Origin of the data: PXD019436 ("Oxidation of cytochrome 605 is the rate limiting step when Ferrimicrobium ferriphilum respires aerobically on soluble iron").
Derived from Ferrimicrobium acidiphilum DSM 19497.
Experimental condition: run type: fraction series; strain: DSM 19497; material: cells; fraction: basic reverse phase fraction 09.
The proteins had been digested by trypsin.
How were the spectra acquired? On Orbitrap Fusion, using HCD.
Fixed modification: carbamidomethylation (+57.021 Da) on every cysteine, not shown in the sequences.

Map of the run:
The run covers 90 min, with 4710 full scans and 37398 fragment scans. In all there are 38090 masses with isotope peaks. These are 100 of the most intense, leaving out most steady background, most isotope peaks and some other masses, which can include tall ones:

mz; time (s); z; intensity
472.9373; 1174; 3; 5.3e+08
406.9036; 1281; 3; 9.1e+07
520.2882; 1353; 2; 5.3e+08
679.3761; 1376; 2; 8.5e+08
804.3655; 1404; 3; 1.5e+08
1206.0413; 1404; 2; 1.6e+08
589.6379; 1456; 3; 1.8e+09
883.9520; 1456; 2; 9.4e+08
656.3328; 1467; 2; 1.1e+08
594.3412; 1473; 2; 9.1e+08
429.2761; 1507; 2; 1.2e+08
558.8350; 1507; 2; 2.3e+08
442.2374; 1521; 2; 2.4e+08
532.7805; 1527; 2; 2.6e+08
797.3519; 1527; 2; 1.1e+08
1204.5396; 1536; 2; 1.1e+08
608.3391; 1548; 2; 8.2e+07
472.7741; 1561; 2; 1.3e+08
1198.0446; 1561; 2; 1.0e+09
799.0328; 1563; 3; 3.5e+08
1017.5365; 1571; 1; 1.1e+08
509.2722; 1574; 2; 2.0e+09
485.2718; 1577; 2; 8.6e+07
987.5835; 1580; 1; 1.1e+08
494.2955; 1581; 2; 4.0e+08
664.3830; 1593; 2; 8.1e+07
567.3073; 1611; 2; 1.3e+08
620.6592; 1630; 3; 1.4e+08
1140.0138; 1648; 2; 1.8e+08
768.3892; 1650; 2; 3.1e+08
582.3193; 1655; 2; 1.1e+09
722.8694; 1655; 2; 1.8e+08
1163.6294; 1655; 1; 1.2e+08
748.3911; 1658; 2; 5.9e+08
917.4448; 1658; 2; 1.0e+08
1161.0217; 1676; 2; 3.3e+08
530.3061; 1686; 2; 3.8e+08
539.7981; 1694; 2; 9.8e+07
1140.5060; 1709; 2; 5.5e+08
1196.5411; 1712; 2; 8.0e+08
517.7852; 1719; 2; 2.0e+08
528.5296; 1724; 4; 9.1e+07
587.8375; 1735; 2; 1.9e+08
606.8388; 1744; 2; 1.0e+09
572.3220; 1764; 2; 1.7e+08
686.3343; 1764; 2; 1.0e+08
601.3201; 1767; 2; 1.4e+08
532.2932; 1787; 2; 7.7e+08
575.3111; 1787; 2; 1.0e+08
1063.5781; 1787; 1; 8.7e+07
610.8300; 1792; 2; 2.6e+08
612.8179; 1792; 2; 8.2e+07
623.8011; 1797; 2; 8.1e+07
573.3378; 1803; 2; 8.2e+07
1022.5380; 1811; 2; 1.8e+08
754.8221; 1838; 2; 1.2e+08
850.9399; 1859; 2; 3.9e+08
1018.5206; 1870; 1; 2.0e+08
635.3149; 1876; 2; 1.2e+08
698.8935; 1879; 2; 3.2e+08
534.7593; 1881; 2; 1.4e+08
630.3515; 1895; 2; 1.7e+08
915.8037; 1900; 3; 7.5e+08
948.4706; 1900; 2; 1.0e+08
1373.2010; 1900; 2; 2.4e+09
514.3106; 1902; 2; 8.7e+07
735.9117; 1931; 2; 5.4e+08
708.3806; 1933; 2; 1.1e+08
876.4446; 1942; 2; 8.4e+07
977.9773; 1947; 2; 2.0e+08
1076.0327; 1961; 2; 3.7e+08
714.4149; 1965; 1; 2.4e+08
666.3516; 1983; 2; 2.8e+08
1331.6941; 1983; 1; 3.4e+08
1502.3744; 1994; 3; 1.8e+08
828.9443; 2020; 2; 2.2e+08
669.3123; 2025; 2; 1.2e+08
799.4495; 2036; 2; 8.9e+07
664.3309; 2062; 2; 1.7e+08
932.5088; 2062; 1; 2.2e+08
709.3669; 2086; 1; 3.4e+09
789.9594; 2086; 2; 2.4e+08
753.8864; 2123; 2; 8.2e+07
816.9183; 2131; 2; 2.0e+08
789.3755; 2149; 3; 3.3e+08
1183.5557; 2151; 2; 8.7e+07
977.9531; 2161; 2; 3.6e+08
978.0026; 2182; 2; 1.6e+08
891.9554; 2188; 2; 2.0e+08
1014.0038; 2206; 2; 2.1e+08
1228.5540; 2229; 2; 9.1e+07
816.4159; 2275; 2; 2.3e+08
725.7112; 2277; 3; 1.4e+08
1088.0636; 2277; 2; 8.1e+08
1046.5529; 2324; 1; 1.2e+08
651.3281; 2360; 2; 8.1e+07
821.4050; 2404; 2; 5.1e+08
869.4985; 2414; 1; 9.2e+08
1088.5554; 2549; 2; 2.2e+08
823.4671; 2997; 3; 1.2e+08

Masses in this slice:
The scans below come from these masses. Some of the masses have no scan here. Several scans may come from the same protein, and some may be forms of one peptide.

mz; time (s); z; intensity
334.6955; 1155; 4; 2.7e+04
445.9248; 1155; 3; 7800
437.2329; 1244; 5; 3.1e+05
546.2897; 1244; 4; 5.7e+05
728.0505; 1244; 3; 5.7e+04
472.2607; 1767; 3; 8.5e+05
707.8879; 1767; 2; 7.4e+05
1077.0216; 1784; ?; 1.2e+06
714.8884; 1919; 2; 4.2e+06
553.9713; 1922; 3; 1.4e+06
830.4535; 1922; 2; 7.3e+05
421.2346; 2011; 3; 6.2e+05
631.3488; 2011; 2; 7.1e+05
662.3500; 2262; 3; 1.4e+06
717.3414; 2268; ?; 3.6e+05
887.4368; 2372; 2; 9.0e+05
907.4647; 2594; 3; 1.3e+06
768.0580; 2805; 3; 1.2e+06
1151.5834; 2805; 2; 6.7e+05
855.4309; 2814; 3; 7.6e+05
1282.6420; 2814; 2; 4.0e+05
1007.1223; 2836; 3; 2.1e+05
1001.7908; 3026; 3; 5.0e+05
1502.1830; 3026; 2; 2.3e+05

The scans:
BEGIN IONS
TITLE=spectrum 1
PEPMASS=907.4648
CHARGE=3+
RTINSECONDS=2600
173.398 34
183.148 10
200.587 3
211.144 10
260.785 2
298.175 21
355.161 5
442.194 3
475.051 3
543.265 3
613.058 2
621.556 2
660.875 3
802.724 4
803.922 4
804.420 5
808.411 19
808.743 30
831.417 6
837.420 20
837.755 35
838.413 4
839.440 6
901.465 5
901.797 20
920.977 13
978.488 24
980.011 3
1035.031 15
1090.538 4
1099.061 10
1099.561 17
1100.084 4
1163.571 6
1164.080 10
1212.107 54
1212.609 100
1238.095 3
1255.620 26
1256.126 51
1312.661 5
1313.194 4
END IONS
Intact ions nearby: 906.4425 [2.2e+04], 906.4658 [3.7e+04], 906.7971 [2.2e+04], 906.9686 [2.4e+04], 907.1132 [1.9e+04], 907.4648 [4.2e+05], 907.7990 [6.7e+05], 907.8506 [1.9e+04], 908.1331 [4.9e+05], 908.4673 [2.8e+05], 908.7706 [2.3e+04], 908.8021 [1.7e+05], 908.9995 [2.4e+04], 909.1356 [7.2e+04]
Explained peaks:
183.148	a2
211.144	b2
298.175	b3
355.161	int(PEQ)
442.194	int(SPEQ)
803.922	y13^2
804.420	y13^2+i
808.411	y20^3
808.743	y20^3+i
837.420	y21^3
837.755	y21^3+i
839.440	y14^2
901.465	p-18^3
901.797	p-17^3
920.977	y15^2
978.488	y16^2
1035.031	y17^2
1090.538	y8-17
1099.061	y18^2
1099.561	y18^2+i
1163.571	y19^2
1164.080	y19^2+i
1212.107	y20^2
1212.609	y20^2+i
1255.620	y21^2
1256.126	y21^2+i
Match: PLSPEQIDYAATDVLYLEELERR
Confidence: 0.90
Other contenders: none

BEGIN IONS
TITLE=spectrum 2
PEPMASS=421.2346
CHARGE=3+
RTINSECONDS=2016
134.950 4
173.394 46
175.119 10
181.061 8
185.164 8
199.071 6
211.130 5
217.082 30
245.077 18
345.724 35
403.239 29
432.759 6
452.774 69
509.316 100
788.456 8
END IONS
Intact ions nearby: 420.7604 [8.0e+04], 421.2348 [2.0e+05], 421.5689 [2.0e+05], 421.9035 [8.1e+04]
Explained peaks:
175.119	y1
217.082	a2
245.077	b2
345.724	y5^2
403.239	y6^2
452.774	y7^2
509.316	y8^2
Match: DEIVDFVIRR
Confidence: 0.99
Other contenders: none

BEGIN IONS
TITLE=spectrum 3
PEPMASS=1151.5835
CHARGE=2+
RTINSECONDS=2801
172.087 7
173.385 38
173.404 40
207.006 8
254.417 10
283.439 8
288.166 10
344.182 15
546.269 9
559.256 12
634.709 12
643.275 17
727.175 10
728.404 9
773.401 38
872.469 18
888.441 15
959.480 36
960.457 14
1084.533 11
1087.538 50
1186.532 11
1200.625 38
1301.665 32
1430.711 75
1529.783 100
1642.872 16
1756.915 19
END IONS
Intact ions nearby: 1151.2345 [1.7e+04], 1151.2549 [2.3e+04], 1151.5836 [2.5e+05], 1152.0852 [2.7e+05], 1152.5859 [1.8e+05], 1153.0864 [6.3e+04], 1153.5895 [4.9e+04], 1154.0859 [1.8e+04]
Explained peaks:
344.182	b3
546.269	b5
643.275	b6-17
773.401	b7
872.469	b8
888.441	y7
959.480	y8
1084.533	b10-18
1087.538	y9
1200.625	y10
1301.665	y11
1430.711	y12
1529.783	y13
1642.872	y14
1756.915	y15
Match: TLEMANIVETIQADQDELIR
Confidence: 0.99
Other contenders: none

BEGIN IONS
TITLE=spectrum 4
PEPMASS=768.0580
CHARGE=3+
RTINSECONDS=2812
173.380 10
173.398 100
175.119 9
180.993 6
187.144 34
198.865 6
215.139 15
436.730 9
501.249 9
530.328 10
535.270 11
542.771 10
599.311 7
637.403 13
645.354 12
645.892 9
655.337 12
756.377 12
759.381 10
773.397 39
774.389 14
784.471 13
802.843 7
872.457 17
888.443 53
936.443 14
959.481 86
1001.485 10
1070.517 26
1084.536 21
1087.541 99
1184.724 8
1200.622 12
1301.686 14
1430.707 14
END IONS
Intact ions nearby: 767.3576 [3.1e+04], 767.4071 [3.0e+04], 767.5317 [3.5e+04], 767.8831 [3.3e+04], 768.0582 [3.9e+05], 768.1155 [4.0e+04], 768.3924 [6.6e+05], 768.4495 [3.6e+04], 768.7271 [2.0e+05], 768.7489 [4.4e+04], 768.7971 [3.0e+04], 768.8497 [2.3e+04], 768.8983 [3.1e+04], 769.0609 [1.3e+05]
Same neutral mass as scan 3, at another charge and at about the same time. The peaks in common include that scan's b7, b8, y7, y8, y9, y10, y11 and y12.
Explained peaks:
175.119	y1
187.144	a2
215.139	b2
530.328	y4
535.270	y9-18^2
645.354	y5
773.397	b7
872.457	b8
888.443	y7
959.481	y8
1001.485	b9
1070.517	y9-17
1084.536	b10-18
1087.541	y9
1200.622	y10
1301.686	y11
1430.707	y12
Match: TLEMANIVETIQADQDELIR
Confidence: 0.99
Other contenders: none

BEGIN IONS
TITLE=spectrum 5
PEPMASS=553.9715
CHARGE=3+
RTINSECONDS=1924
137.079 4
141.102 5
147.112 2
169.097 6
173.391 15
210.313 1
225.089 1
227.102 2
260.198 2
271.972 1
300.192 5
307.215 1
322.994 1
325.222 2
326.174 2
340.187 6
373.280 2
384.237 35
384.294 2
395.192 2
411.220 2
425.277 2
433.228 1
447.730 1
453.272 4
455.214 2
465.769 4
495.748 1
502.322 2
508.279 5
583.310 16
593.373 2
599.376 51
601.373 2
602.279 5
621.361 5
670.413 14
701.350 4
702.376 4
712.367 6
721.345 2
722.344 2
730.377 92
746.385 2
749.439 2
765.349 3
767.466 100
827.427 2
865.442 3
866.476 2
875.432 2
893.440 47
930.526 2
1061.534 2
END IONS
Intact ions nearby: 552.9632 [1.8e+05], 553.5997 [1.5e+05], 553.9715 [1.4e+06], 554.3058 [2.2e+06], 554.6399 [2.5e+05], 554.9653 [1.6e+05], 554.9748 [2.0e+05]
Explained peaks:
141.102	int(PA-28)
147.112	y1
169.097	int(PA)
227.102	int(PE)
260.198	y2
300.192	y5^2
307.215	b3-18
325.222	b3
326.174	int(PVE)
340.187	int(PEL)
373.280	y3
384.237	y7^2
395.192	int(PAPE)
453.272	int(PELL)
455.214	int(PVEE)
465.769	y8^2
495.748	b8^2
502.322	y4
508.279	int(PAPEL)
583.310	b5
599.376	y5
602.279	int(PVEEF)
621.361	int(PAPELL)
670.413	y6
712.367	b6-18
730.377	b6
765.349	int(PVEEFY)
767.466	y7
865.442	a7
875.432	b7-18
893.440	b7
930.526	y8
1061.534	b9
Match: KPVEEFYPAPELLK
Confidence: 0.99
Other contenders: none

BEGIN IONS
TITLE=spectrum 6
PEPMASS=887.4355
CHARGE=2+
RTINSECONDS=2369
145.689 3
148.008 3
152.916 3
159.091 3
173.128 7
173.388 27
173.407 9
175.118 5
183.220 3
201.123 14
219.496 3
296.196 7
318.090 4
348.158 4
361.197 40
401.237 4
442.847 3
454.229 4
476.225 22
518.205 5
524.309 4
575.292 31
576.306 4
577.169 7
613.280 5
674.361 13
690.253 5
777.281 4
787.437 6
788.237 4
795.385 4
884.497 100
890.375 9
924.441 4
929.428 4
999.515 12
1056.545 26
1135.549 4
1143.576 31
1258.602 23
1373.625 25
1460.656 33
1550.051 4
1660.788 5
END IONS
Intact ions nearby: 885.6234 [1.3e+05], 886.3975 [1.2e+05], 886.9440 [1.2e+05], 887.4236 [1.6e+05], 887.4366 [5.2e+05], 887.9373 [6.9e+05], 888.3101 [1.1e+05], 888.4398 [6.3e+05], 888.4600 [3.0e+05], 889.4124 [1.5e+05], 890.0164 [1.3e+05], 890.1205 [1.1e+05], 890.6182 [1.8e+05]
Explained peaks:
159.091	imm(W)
173.128	a2
175.118	y1
201.123	b2
296.196	b3-18
318.090	int(SDD)
361.197	y2
401.237	b4
476.225	y3
524.309	int(PLVVD)
575.292	y4
613.280	b6-18
674.361	y5
787.437	y6
884.497	y7
890.375	b9
999.515	y8
1056.545	y9
1143.576	y10
1258.602	y11
1373.625	y12
1460.656	y13
1660.788	y15
Match: ISLSDDSGDPLVVDWR
Confidence: 0.99
Other contenders: none

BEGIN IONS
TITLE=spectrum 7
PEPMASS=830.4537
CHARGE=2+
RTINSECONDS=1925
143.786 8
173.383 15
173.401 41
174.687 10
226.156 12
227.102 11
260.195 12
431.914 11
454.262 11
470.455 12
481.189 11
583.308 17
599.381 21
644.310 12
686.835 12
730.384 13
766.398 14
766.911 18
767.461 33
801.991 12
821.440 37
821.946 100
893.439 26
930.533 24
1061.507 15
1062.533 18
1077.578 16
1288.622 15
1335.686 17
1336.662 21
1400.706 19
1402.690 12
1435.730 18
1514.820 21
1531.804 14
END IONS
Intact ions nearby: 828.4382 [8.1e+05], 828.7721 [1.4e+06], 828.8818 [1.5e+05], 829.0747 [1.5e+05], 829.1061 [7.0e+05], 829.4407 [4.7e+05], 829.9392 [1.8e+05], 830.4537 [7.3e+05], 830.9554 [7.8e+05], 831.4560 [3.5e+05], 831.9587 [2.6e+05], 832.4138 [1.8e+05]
Same neutral mass as scan 5, at another charge and at about the same time. Recurring here: scan 5's b5, b6, b7, y2, y5, y7 and y8.
Explained peaks:
226.156	b2
227.102	int(PE)
260.195	y2
454.262	b4
583.308	b5
599.381	y5
644.310	b11^2
730.384	b6
766.398	y13^2
767.461	y7
821.440	p-18^2
821.946	p-17^2
893.439	b7
930.533	y8
1077.578	y9
1335.686	y11
1400.706	b12
1531.804	y13
Match: KPVEEFYPAPELLK
Confidence: 0.99
Other contenders: none

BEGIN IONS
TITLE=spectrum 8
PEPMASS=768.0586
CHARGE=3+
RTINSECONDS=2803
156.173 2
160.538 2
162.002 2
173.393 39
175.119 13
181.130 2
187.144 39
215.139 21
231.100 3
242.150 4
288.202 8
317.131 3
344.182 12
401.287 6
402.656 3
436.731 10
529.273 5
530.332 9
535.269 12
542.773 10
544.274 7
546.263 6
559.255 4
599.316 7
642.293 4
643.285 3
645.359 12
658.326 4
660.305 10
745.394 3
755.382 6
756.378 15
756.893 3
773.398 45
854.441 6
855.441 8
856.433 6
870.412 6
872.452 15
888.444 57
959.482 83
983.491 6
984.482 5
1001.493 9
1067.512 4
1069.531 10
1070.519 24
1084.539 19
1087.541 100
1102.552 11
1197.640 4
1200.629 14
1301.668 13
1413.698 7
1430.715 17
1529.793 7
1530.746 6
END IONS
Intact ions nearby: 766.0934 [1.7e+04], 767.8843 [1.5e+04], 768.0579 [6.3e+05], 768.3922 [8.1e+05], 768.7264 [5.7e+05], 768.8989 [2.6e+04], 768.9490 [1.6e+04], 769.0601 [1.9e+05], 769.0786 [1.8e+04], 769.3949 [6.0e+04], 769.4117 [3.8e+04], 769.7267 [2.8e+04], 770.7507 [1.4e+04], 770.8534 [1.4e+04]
The same neutral mass as scan 3, at another charge and at about the same time. Recurring here: that scan's b8, y7, y8, y9, y10, y11, y12 and y13.
Explained peaks:
175.119	y1
187.144	a2
215.139	b2
231.100	int(ET)
242.150	int(IQ)
288.202	y2
317.131	int(MAN)
344.182	b3
401.287	y3
530.332	y4
535.269	y9-18^2
544.274	y9^2
546.263	b5
642.293	b6-18
643.285	b6-17
645.359	y5
660.305	b6
745.394	a7
755.382	b7-18
756.893	y13-17^2
773.398	b7
854.441	b8-18
855.441	b8-17
872.452	b8
888.444	y7
959.482	y8
983.491	b9-18
984.482	b9-17
1001.493	b9
1069.531	y9-18
1070.519	y9-17
1084.539	b10-18
1087.541	y9
1102.552	b10
1197.640	b11-18
1200.629	y10
1301.668	y11
1413.698	y12-17
1430.715	y12
1529.793	y13
Match: TLEMANIVETIQADQDELIR
Confidence: 0.99
Other contenders: none

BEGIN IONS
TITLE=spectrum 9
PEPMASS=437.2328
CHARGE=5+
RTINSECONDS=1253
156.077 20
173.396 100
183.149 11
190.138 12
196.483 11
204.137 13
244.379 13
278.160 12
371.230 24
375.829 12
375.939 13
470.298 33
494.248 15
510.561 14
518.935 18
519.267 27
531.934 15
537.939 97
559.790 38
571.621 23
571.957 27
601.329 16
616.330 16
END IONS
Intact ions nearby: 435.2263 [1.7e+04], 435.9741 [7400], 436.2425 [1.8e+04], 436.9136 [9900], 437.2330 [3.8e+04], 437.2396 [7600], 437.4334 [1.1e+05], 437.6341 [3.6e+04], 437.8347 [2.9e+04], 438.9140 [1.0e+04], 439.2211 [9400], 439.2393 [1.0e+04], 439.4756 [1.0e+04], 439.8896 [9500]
Explained peaks:
156.077	y1
371.230	b3
470.298	b4
518.935	y14^3
519.267	y14^3+i
537.939	y15^3
559.790	y10^2
571.621	y16^3
571.957	y16^3+i
616.330	y11^2
Match: KIEVTGGEHLHVRPVSEGTH
Confidence: 0.90
Other contenders: none

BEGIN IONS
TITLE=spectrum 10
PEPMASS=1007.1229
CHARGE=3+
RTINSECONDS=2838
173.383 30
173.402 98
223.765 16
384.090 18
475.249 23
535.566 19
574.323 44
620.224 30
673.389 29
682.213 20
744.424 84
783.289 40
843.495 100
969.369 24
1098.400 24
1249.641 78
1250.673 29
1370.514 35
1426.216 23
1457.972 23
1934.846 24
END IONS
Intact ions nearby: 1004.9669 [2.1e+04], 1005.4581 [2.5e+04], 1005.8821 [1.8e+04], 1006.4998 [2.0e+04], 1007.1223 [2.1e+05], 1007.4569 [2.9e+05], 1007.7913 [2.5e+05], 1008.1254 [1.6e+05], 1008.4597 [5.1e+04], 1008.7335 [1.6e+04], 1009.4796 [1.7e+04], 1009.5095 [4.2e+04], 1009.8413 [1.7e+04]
Explained peaks:
475.249	y4
574.323	y5
620.224	b5
673.389	y6
744.424	y7
783.289	b6
843.495	y8
969.369	b7
1098.400	b8
1249.641	y11
1370.514	b11
Match: DLM(ox)EDYWESNATADLDQYVAVVQEAK
Confidence: 0.90
Other contenders: none

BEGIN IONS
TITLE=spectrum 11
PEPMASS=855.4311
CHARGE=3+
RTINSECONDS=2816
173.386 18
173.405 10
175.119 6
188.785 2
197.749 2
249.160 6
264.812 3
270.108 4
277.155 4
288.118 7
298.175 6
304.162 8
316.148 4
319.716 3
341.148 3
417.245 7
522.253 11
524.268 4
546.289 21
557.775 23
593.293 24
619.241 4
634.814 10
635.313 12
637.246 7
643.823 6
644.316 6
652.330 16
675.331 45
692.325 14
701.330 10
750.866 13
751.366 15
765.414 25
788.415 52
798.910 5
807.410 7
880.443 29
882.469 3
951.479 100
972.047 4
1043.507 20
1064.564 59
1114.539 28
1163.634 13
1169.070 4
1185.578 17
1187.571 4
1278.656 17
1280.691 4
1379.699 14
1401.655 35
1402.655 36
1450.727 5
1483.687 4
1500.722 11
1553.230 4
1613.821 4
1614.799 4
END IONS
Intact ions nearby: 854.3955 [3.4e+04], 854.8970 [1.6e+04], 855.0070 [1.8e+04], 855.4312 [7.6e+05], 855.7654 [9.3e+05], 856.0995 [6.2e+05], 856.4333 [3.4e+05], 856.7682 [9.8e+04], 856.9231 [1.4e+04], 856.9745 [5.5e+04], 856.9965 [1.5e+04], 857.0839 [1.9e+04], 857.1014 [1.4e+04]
Explained peaks:
175.119	y1
249.160	int(LY-28)
270.108	int(ATD-18)
277.155	int(LY)
288.118	int(ATD)
298.175	b3
304.162	y2
417.245	y3
524.268	b5
546.289	y4
652.330	b6
675.331	y5
765.414	b7
788.415	y6
880.443	b8
951.479	y7
1043.507	b9
1064.564	y8
1114.539	b10
1163.634	y9
1169.070	y20-17^2
1185.578	b11
1278.656	y10
1379.699	y11
1401.655	b13
1402.655	b13+i
1483.687	b14-17
1500.722	b14
Match: PLSPEQIDYAATDVLYLEELER
Confidence: 0.99
Other contenders: none

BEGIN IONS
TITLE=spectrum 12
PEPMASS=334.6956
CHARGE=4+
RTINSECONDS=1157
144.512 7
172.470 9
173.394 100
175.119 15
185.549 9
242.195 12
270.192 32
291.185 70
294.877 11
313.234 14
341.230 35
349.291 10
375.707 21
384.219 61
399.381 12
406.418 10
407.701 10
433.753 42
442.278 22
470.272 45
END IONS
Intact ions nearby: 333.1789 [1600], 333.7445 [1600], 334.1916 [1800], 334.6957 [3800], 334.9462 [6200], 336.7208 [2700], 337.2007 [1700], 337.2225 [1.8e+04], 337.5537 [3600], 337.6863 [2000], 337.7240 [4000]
Explained peaks:
175.119	y1
242.195	a2
270.192	b2
291.185	y4^2
313.234	a3
341.230	b3
375.707	y6-17^2
384.219	y6^2
433.753	y7^2
442.278	a4
470.272	b4
Match: RLAEVADHLRR
Confidence: 0.99
Other contenders: none

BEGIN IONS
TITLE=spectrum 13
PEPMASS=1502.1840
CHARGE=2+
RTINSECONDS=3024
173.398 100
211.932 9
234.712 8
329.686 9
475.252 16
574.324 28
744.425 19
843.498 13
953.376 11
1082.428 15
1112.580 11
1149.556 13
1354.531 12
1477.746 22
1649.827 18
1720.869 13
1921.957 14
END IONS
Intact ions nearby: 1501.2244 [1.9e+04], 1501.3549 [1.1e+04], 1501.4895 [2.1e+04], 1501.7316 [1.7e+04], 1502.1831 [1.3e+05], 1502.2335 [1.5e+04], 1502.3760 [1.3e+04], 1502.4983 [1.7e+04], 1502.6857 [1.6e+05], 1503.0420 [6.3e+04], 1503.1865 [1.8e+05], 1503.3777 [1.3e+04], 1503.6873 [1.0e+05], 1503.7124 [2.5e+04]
Compared with scan 10, the neutral mass is about 15.99 Da lighter. The peaks in common include that scan's y4, y5, y7 and y8. Shifted by that mass: scan 10's b7 to 953.376, b8 to 1082.428, b11 to 1354.531.
Explained peaks:
475.252	y4
574.324	y5
744.425	y7
843.498	y8
953.376	b7
1082.428	b8
1354.531	b11
1477.746	y13
1649.827	y15
1720.869	y16
1921.957	y18
Match: DLMEDYWESNATADLDQYVAVVQEAK
Confidence: 0.90
Other contenders: none

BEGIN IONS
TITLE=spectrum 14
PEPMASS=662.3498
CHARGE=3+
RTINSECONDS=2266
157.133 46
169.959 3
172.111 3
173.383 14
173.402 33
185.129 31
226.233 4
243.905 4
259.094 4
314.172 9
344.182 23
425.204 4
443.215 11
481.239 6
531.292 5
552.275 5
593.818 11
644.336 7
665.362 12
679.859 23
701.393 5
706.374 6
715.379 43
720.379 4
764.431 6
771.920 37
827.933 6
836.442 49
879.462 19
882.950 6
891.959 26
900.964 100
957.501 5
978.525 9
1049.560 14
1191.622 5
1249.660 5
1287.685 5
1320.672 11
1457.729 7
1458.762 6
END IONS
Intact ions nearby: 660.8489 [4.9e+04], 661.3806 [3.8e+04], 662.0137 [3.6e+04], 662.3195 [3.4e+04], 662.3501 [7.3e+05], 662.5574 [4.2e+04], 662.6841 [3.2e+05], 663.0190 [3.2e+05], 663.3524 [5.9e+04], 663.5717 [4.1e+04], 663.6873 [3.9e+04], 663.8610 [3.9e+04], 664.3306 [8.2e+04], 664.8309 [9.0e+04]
Explained peaks:
157.133	a2
185.129	b2
259.094	int(EE)
314.172	b3
344.182	y3
425.204	b4-18
443.215	b4
481.239	y4
552.275	y5
593.818	y11^2
644.336	y12^2
665.362	y6
679.859	y13^2
706.374	y14-18^2
715.379	y14^2
764.431	y7
771.920	y15^2
836.442	y16^2
879.462	y8
891.959	y17-18^2
900.964	y17^2
957.501	y18^2
978.525	y9
1049.560	y10
1287.685	y12
1320.672	b13
Match: ALEELAATHAVDVLAHPDL
Confidence: 0.99
Other contenders: none

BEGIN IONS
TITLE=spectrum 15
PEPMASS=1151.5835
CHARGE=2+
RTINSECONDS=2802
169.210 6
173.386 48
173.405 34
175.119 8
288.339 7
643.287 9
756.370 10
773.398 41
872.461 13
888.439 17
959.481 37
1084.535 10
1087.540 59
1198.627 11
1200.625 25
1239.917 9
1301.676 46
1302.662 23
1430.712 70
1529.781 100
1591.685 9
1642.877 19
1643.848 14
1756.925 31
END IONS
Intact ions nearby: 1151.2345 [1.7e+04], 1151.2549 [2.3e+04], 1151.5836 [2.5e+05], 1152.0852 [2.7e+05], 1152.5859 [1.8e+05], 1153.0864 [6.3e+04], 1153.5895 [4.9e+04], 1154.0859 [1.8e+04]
The same precursor as scan 3 and at about the same time. Recurring here: scan 3's y7, y8, y9, y10, y11, y12, y14 and y15.
Explained peaks:
175.119	y1
643.287	b6-17
756.370	b7-17
773.398	b7
872.461	b8
888.439	y7
959.481	y8
1084.535	b10-18
1087.540	y9
1200.625	y10
1301.676	y11
1430.712	y12
1529.781	b14
1642.877	y14
1756.925	y15
Match: TLEMANIVETIQADQDELIR
Confidence: 0.99
Other contenders: none

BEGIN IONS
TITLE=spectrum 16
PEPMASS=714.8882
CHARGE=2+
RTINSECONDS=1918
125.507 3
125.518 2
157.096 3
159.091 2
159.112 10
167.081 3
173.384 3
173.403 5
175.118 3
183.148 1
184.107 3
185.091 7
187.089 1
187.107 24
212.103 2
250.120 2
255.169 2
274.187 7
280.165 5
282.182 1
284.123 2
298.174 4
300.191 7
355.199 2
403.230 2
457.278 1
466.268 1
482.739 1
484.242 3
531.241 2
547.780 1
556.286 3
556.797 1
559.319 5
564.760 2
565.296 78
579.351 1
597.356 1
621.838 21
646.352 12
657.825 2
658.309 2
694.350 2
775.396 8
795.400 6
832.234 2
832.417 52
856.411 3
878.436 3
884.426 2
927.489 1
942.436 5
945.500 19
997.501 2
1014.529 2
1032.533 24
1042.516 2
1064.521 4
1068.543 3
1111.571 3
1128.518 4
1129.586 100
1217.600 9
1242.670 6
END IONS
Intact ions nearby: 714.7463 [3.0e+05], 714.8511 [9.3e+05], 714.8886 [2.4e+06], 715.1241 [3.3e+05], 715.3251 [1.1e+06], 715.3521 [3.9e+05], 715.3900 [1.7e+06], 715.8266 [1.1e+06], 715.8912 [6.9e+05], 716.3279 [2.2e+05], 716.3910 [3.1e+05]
Explained peaks:
157.096	int(GV)
159.112	a2
167.081	int(PS-18)
175.118	y1
185.091	int(PS)
187.107	b2
274.187	y2
280.165	int(LPS-18)
282.182	b3-18
298.174	int(LPS)
300.191	b3
355.199	int(PSLG)
403.230	y3
466.268	b5-18
484.242	int(PSLGE)
556.286	y11-18^2
559.319	y5
565.296	y11^2
579.351	b6-18
597.356	b6
621.838	y12^2
646.352	y6
775.396	y7
832.417	y8
945.500	y9
1014.529	y10-18
1032.533	y10
1111.571	y11-18
1129.586	y11
1242.670	y12
Match: SVLPSLGESGVEVR
Confidence: 0.99
Other contenders: none

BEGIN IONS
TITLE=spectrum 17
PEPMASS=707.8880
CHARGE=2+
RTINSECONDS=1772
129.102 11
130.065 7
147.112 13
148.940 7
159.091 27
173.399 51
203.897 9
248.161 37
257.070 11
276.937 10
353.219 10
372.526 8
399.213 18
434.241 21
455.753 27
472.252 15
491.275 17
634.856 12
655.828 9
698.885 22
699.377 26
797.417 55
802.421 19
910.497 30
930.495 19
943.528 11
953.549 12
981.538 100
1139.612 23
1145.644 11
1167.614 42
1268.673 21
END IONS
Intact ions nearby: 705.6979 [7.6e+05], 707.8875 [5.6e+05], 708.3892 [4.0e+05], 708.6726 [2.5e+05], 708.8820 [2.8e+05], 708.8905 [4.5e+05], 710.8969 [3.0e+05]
Explained peaks:
129.102	y1-18
147.112	y1
159.091	imm(W)
248.161	y2
399.213	b7^2
434.241	y3
455.753	b8^2
472.252	b4
491.275	b9^2
698.885	p-18^2
699.377	p-17^2
797.417	b7
910.497	b8
943.528	y8
953.549	a9
981.538	b9
1167.614	b10
1268.673	b11
Match: RSEVPVELAWTK
Confidence: 0.99
Other contenders: none

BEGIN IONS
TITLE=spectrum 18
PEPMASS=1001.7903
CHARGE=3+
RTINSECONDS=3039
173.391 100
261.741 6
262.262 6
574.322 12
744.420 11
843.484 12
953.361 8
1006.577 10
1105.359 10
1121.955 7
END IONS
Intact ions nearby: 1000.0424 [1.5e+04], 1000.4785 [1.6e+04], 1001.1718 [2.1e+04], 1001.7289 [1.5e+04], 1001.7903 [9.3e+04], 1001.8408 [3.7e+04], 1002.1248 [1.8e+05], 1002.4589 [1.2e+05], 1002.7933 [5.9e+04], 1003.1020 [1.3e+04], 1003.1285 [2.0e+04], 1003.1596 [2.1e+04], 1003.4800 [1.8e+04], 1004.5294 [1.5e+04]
The same neutral mass as scan 13, in a different charge state and at about the same time. Recurring here: scan 13's b7, y5, y7 and y8.
Explained peaks:
574.322	y5
744.420	y7
843.484	y8
953.361	b7
Match: DLMEDYWESNATADLDQYVAVVQEAK
Confidence: 0.60
Other contenders: something else (0.40)

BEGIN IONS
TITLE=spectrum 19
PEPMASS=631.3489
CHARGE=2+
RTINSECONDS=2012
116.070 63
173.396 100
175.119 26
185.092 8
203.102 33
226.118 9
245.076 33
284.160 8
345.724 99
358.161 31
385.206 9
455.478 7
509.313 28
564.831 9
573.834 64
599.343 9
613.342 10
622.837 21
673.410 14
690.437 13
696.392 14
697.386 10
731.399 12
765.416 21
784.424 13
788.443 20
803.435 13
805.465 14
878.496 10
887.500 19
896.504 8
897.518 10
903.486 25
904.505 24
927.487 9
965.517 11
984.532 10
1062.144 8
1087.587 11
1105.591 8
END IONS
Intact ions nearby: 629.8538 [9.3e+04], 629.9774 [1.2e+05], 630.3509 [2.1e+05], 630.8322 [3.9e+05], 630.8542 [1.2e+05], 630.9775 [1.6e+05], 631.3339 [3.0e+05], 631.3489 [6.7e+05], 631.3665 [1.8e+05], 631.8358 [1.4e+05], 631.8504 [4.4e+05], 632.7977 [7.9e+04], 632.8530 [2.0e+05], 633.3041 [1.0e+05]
The same neutral mass as scan 2, at another charge and at about the same time. Recurring here: scan 2's b2, y1, y5^2 and y8^2.
Explained peaks:
175.119	y1
245.076	b2
345.724	y5^2
358.161	b3
509.313	y8^2
564.831	y9-18^2
573.834	y9^2
622.837	p-17^2
673.410	y5-17
690.437	y5
788.443	y6-17
805.465	y6
887.500	y7-17
Match: DEIVDFVIRR
Confidence: 0.99
Other contenders: none

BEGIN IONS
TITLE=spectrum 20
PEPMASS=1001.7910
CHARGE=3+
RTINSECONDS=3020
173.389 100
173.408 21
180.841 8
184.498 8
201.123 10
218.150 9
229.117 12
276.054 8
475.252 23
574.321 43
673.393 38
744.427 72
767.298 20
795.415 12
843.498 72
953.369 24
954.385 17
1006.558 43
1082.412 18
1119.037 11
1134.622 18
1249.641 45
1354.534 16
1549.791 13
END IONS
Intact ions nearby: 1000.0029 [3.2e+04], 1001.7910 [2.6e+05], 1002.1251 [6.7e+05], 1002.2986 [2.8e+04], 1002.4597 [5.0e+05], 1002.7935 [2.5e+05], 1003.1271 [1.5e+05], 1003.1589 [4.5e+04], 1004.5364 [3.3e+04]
Same neutral mass as scan 13, at another charge and at about the same time. Shared peaks include scan 13's b7, b8, b11, y4, y5, y7 and y8.
Explained peaks:
201.123	a2
218.150	y2
229.117	b2
475.252	y4
574.321	y5
673.393	y6
744.427	y7
767.298	b6
843.498	y8
953.369	b7
1006.558	y9
1082.412	b8
1119.037	y20^2
1134.622	y10
1249.641	y11
1354.534	b11
Match: DLMEDYWESNATADLDQYVAVVQEAK
Confidence: 0.99
Other contenders: none

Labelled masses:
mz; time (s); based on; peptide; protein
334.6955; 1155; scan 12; RLAEVADHLRR; helD
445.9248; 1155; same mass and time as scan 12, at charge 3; RLAEVADHLRR; helD
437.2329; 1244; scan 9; KIEVTGGEHLHVRPVSEGTH; rnd
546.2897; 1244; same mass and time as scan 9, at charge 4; KIEVTGGEHLHVRPVSEGTH; rnd
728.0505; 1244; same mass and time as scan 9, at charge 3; KIEVTGGEHLHVRPVSEGTH; rnd
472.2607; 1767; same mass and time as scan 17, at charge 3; RSEVPVELAWTK; rnd
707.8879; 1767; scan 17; RSEVPVELAWTK; rnd
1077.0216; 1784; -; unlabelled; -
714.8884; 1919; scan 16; SVLPSLGESGVEVR; helD
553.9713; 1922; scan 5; KPVEEFYPAPELLK; Histidinol-phosphatase (A0A0D8FTC4)
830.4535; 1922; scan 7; KPVEEFYPAPELLK; Histidinol-phosphatase (A0A0D8FTC4)
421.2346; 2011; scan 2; DEIVDFVIRR; rnd
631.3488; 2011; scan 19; DEIVDFVIRR; rnd
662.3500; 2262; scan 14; ALEELAATHAVDVLAHPDL; Histidinol-phosphatase (A0A0D8FTC4)
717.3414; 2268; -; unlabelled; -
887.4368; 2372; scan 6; ISLSDDSGDPLVVDWR; helD
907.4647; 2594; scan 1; PLSPEQIDYAATDVLYLEELERR; rnd
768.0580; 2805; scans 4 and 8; TLEMANIVETIQADQDELIR; helD
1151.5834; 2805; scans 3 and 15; TLEMANIVETIQADQDELIR; helD
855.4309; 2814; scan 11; PLSPEQIDYAATDVLYLEELER; rnd
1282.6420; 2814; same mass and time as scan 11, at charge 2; PLSPEQIDYAATDVLYLEELER; rnd
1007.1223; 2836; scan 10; DLM(ox)EDYWESNATADLDQYVAVVQEAK; Histidinol-phosphatase (A0A0D8FTC4)
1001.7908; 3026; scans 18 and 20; DLMEDYWESNATADLDQYVAVVQEAK; Histidinol-phosphatase (A0A0D8FTC4)
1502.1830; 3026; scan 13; DLMEDYWESNATADLDQYVAVVQEAK; Histidinol-phosphatase (A0A0D8FTC4)

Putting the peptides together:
- Scans 1, 2, 9, 11, 17 and 19: 5 peptides of Ribonuclease D (rnd, A0A0D8FRB8). These scans cover residues 181-203, 229-240, 372-381 and 407-426 of its 426 residues.
- Scans 3, 4, 6, 8, 12, 15 and 16: 4 peptides of Helicase IV (helD, A0A0D8FYP0). These scans cover residues 111-126, 190-209, 265-278 and 579-589 of its 725 residues.
- Scans 5, 7, 10, 13, 14 and 20: 3 peptides of Histidinol-phosphatase (FEAC_18500, A0A0D8FTC4). These scans cover residues 70-95, 168-186 and 224-237 of its 290 residues. Scan 18 may belong here too.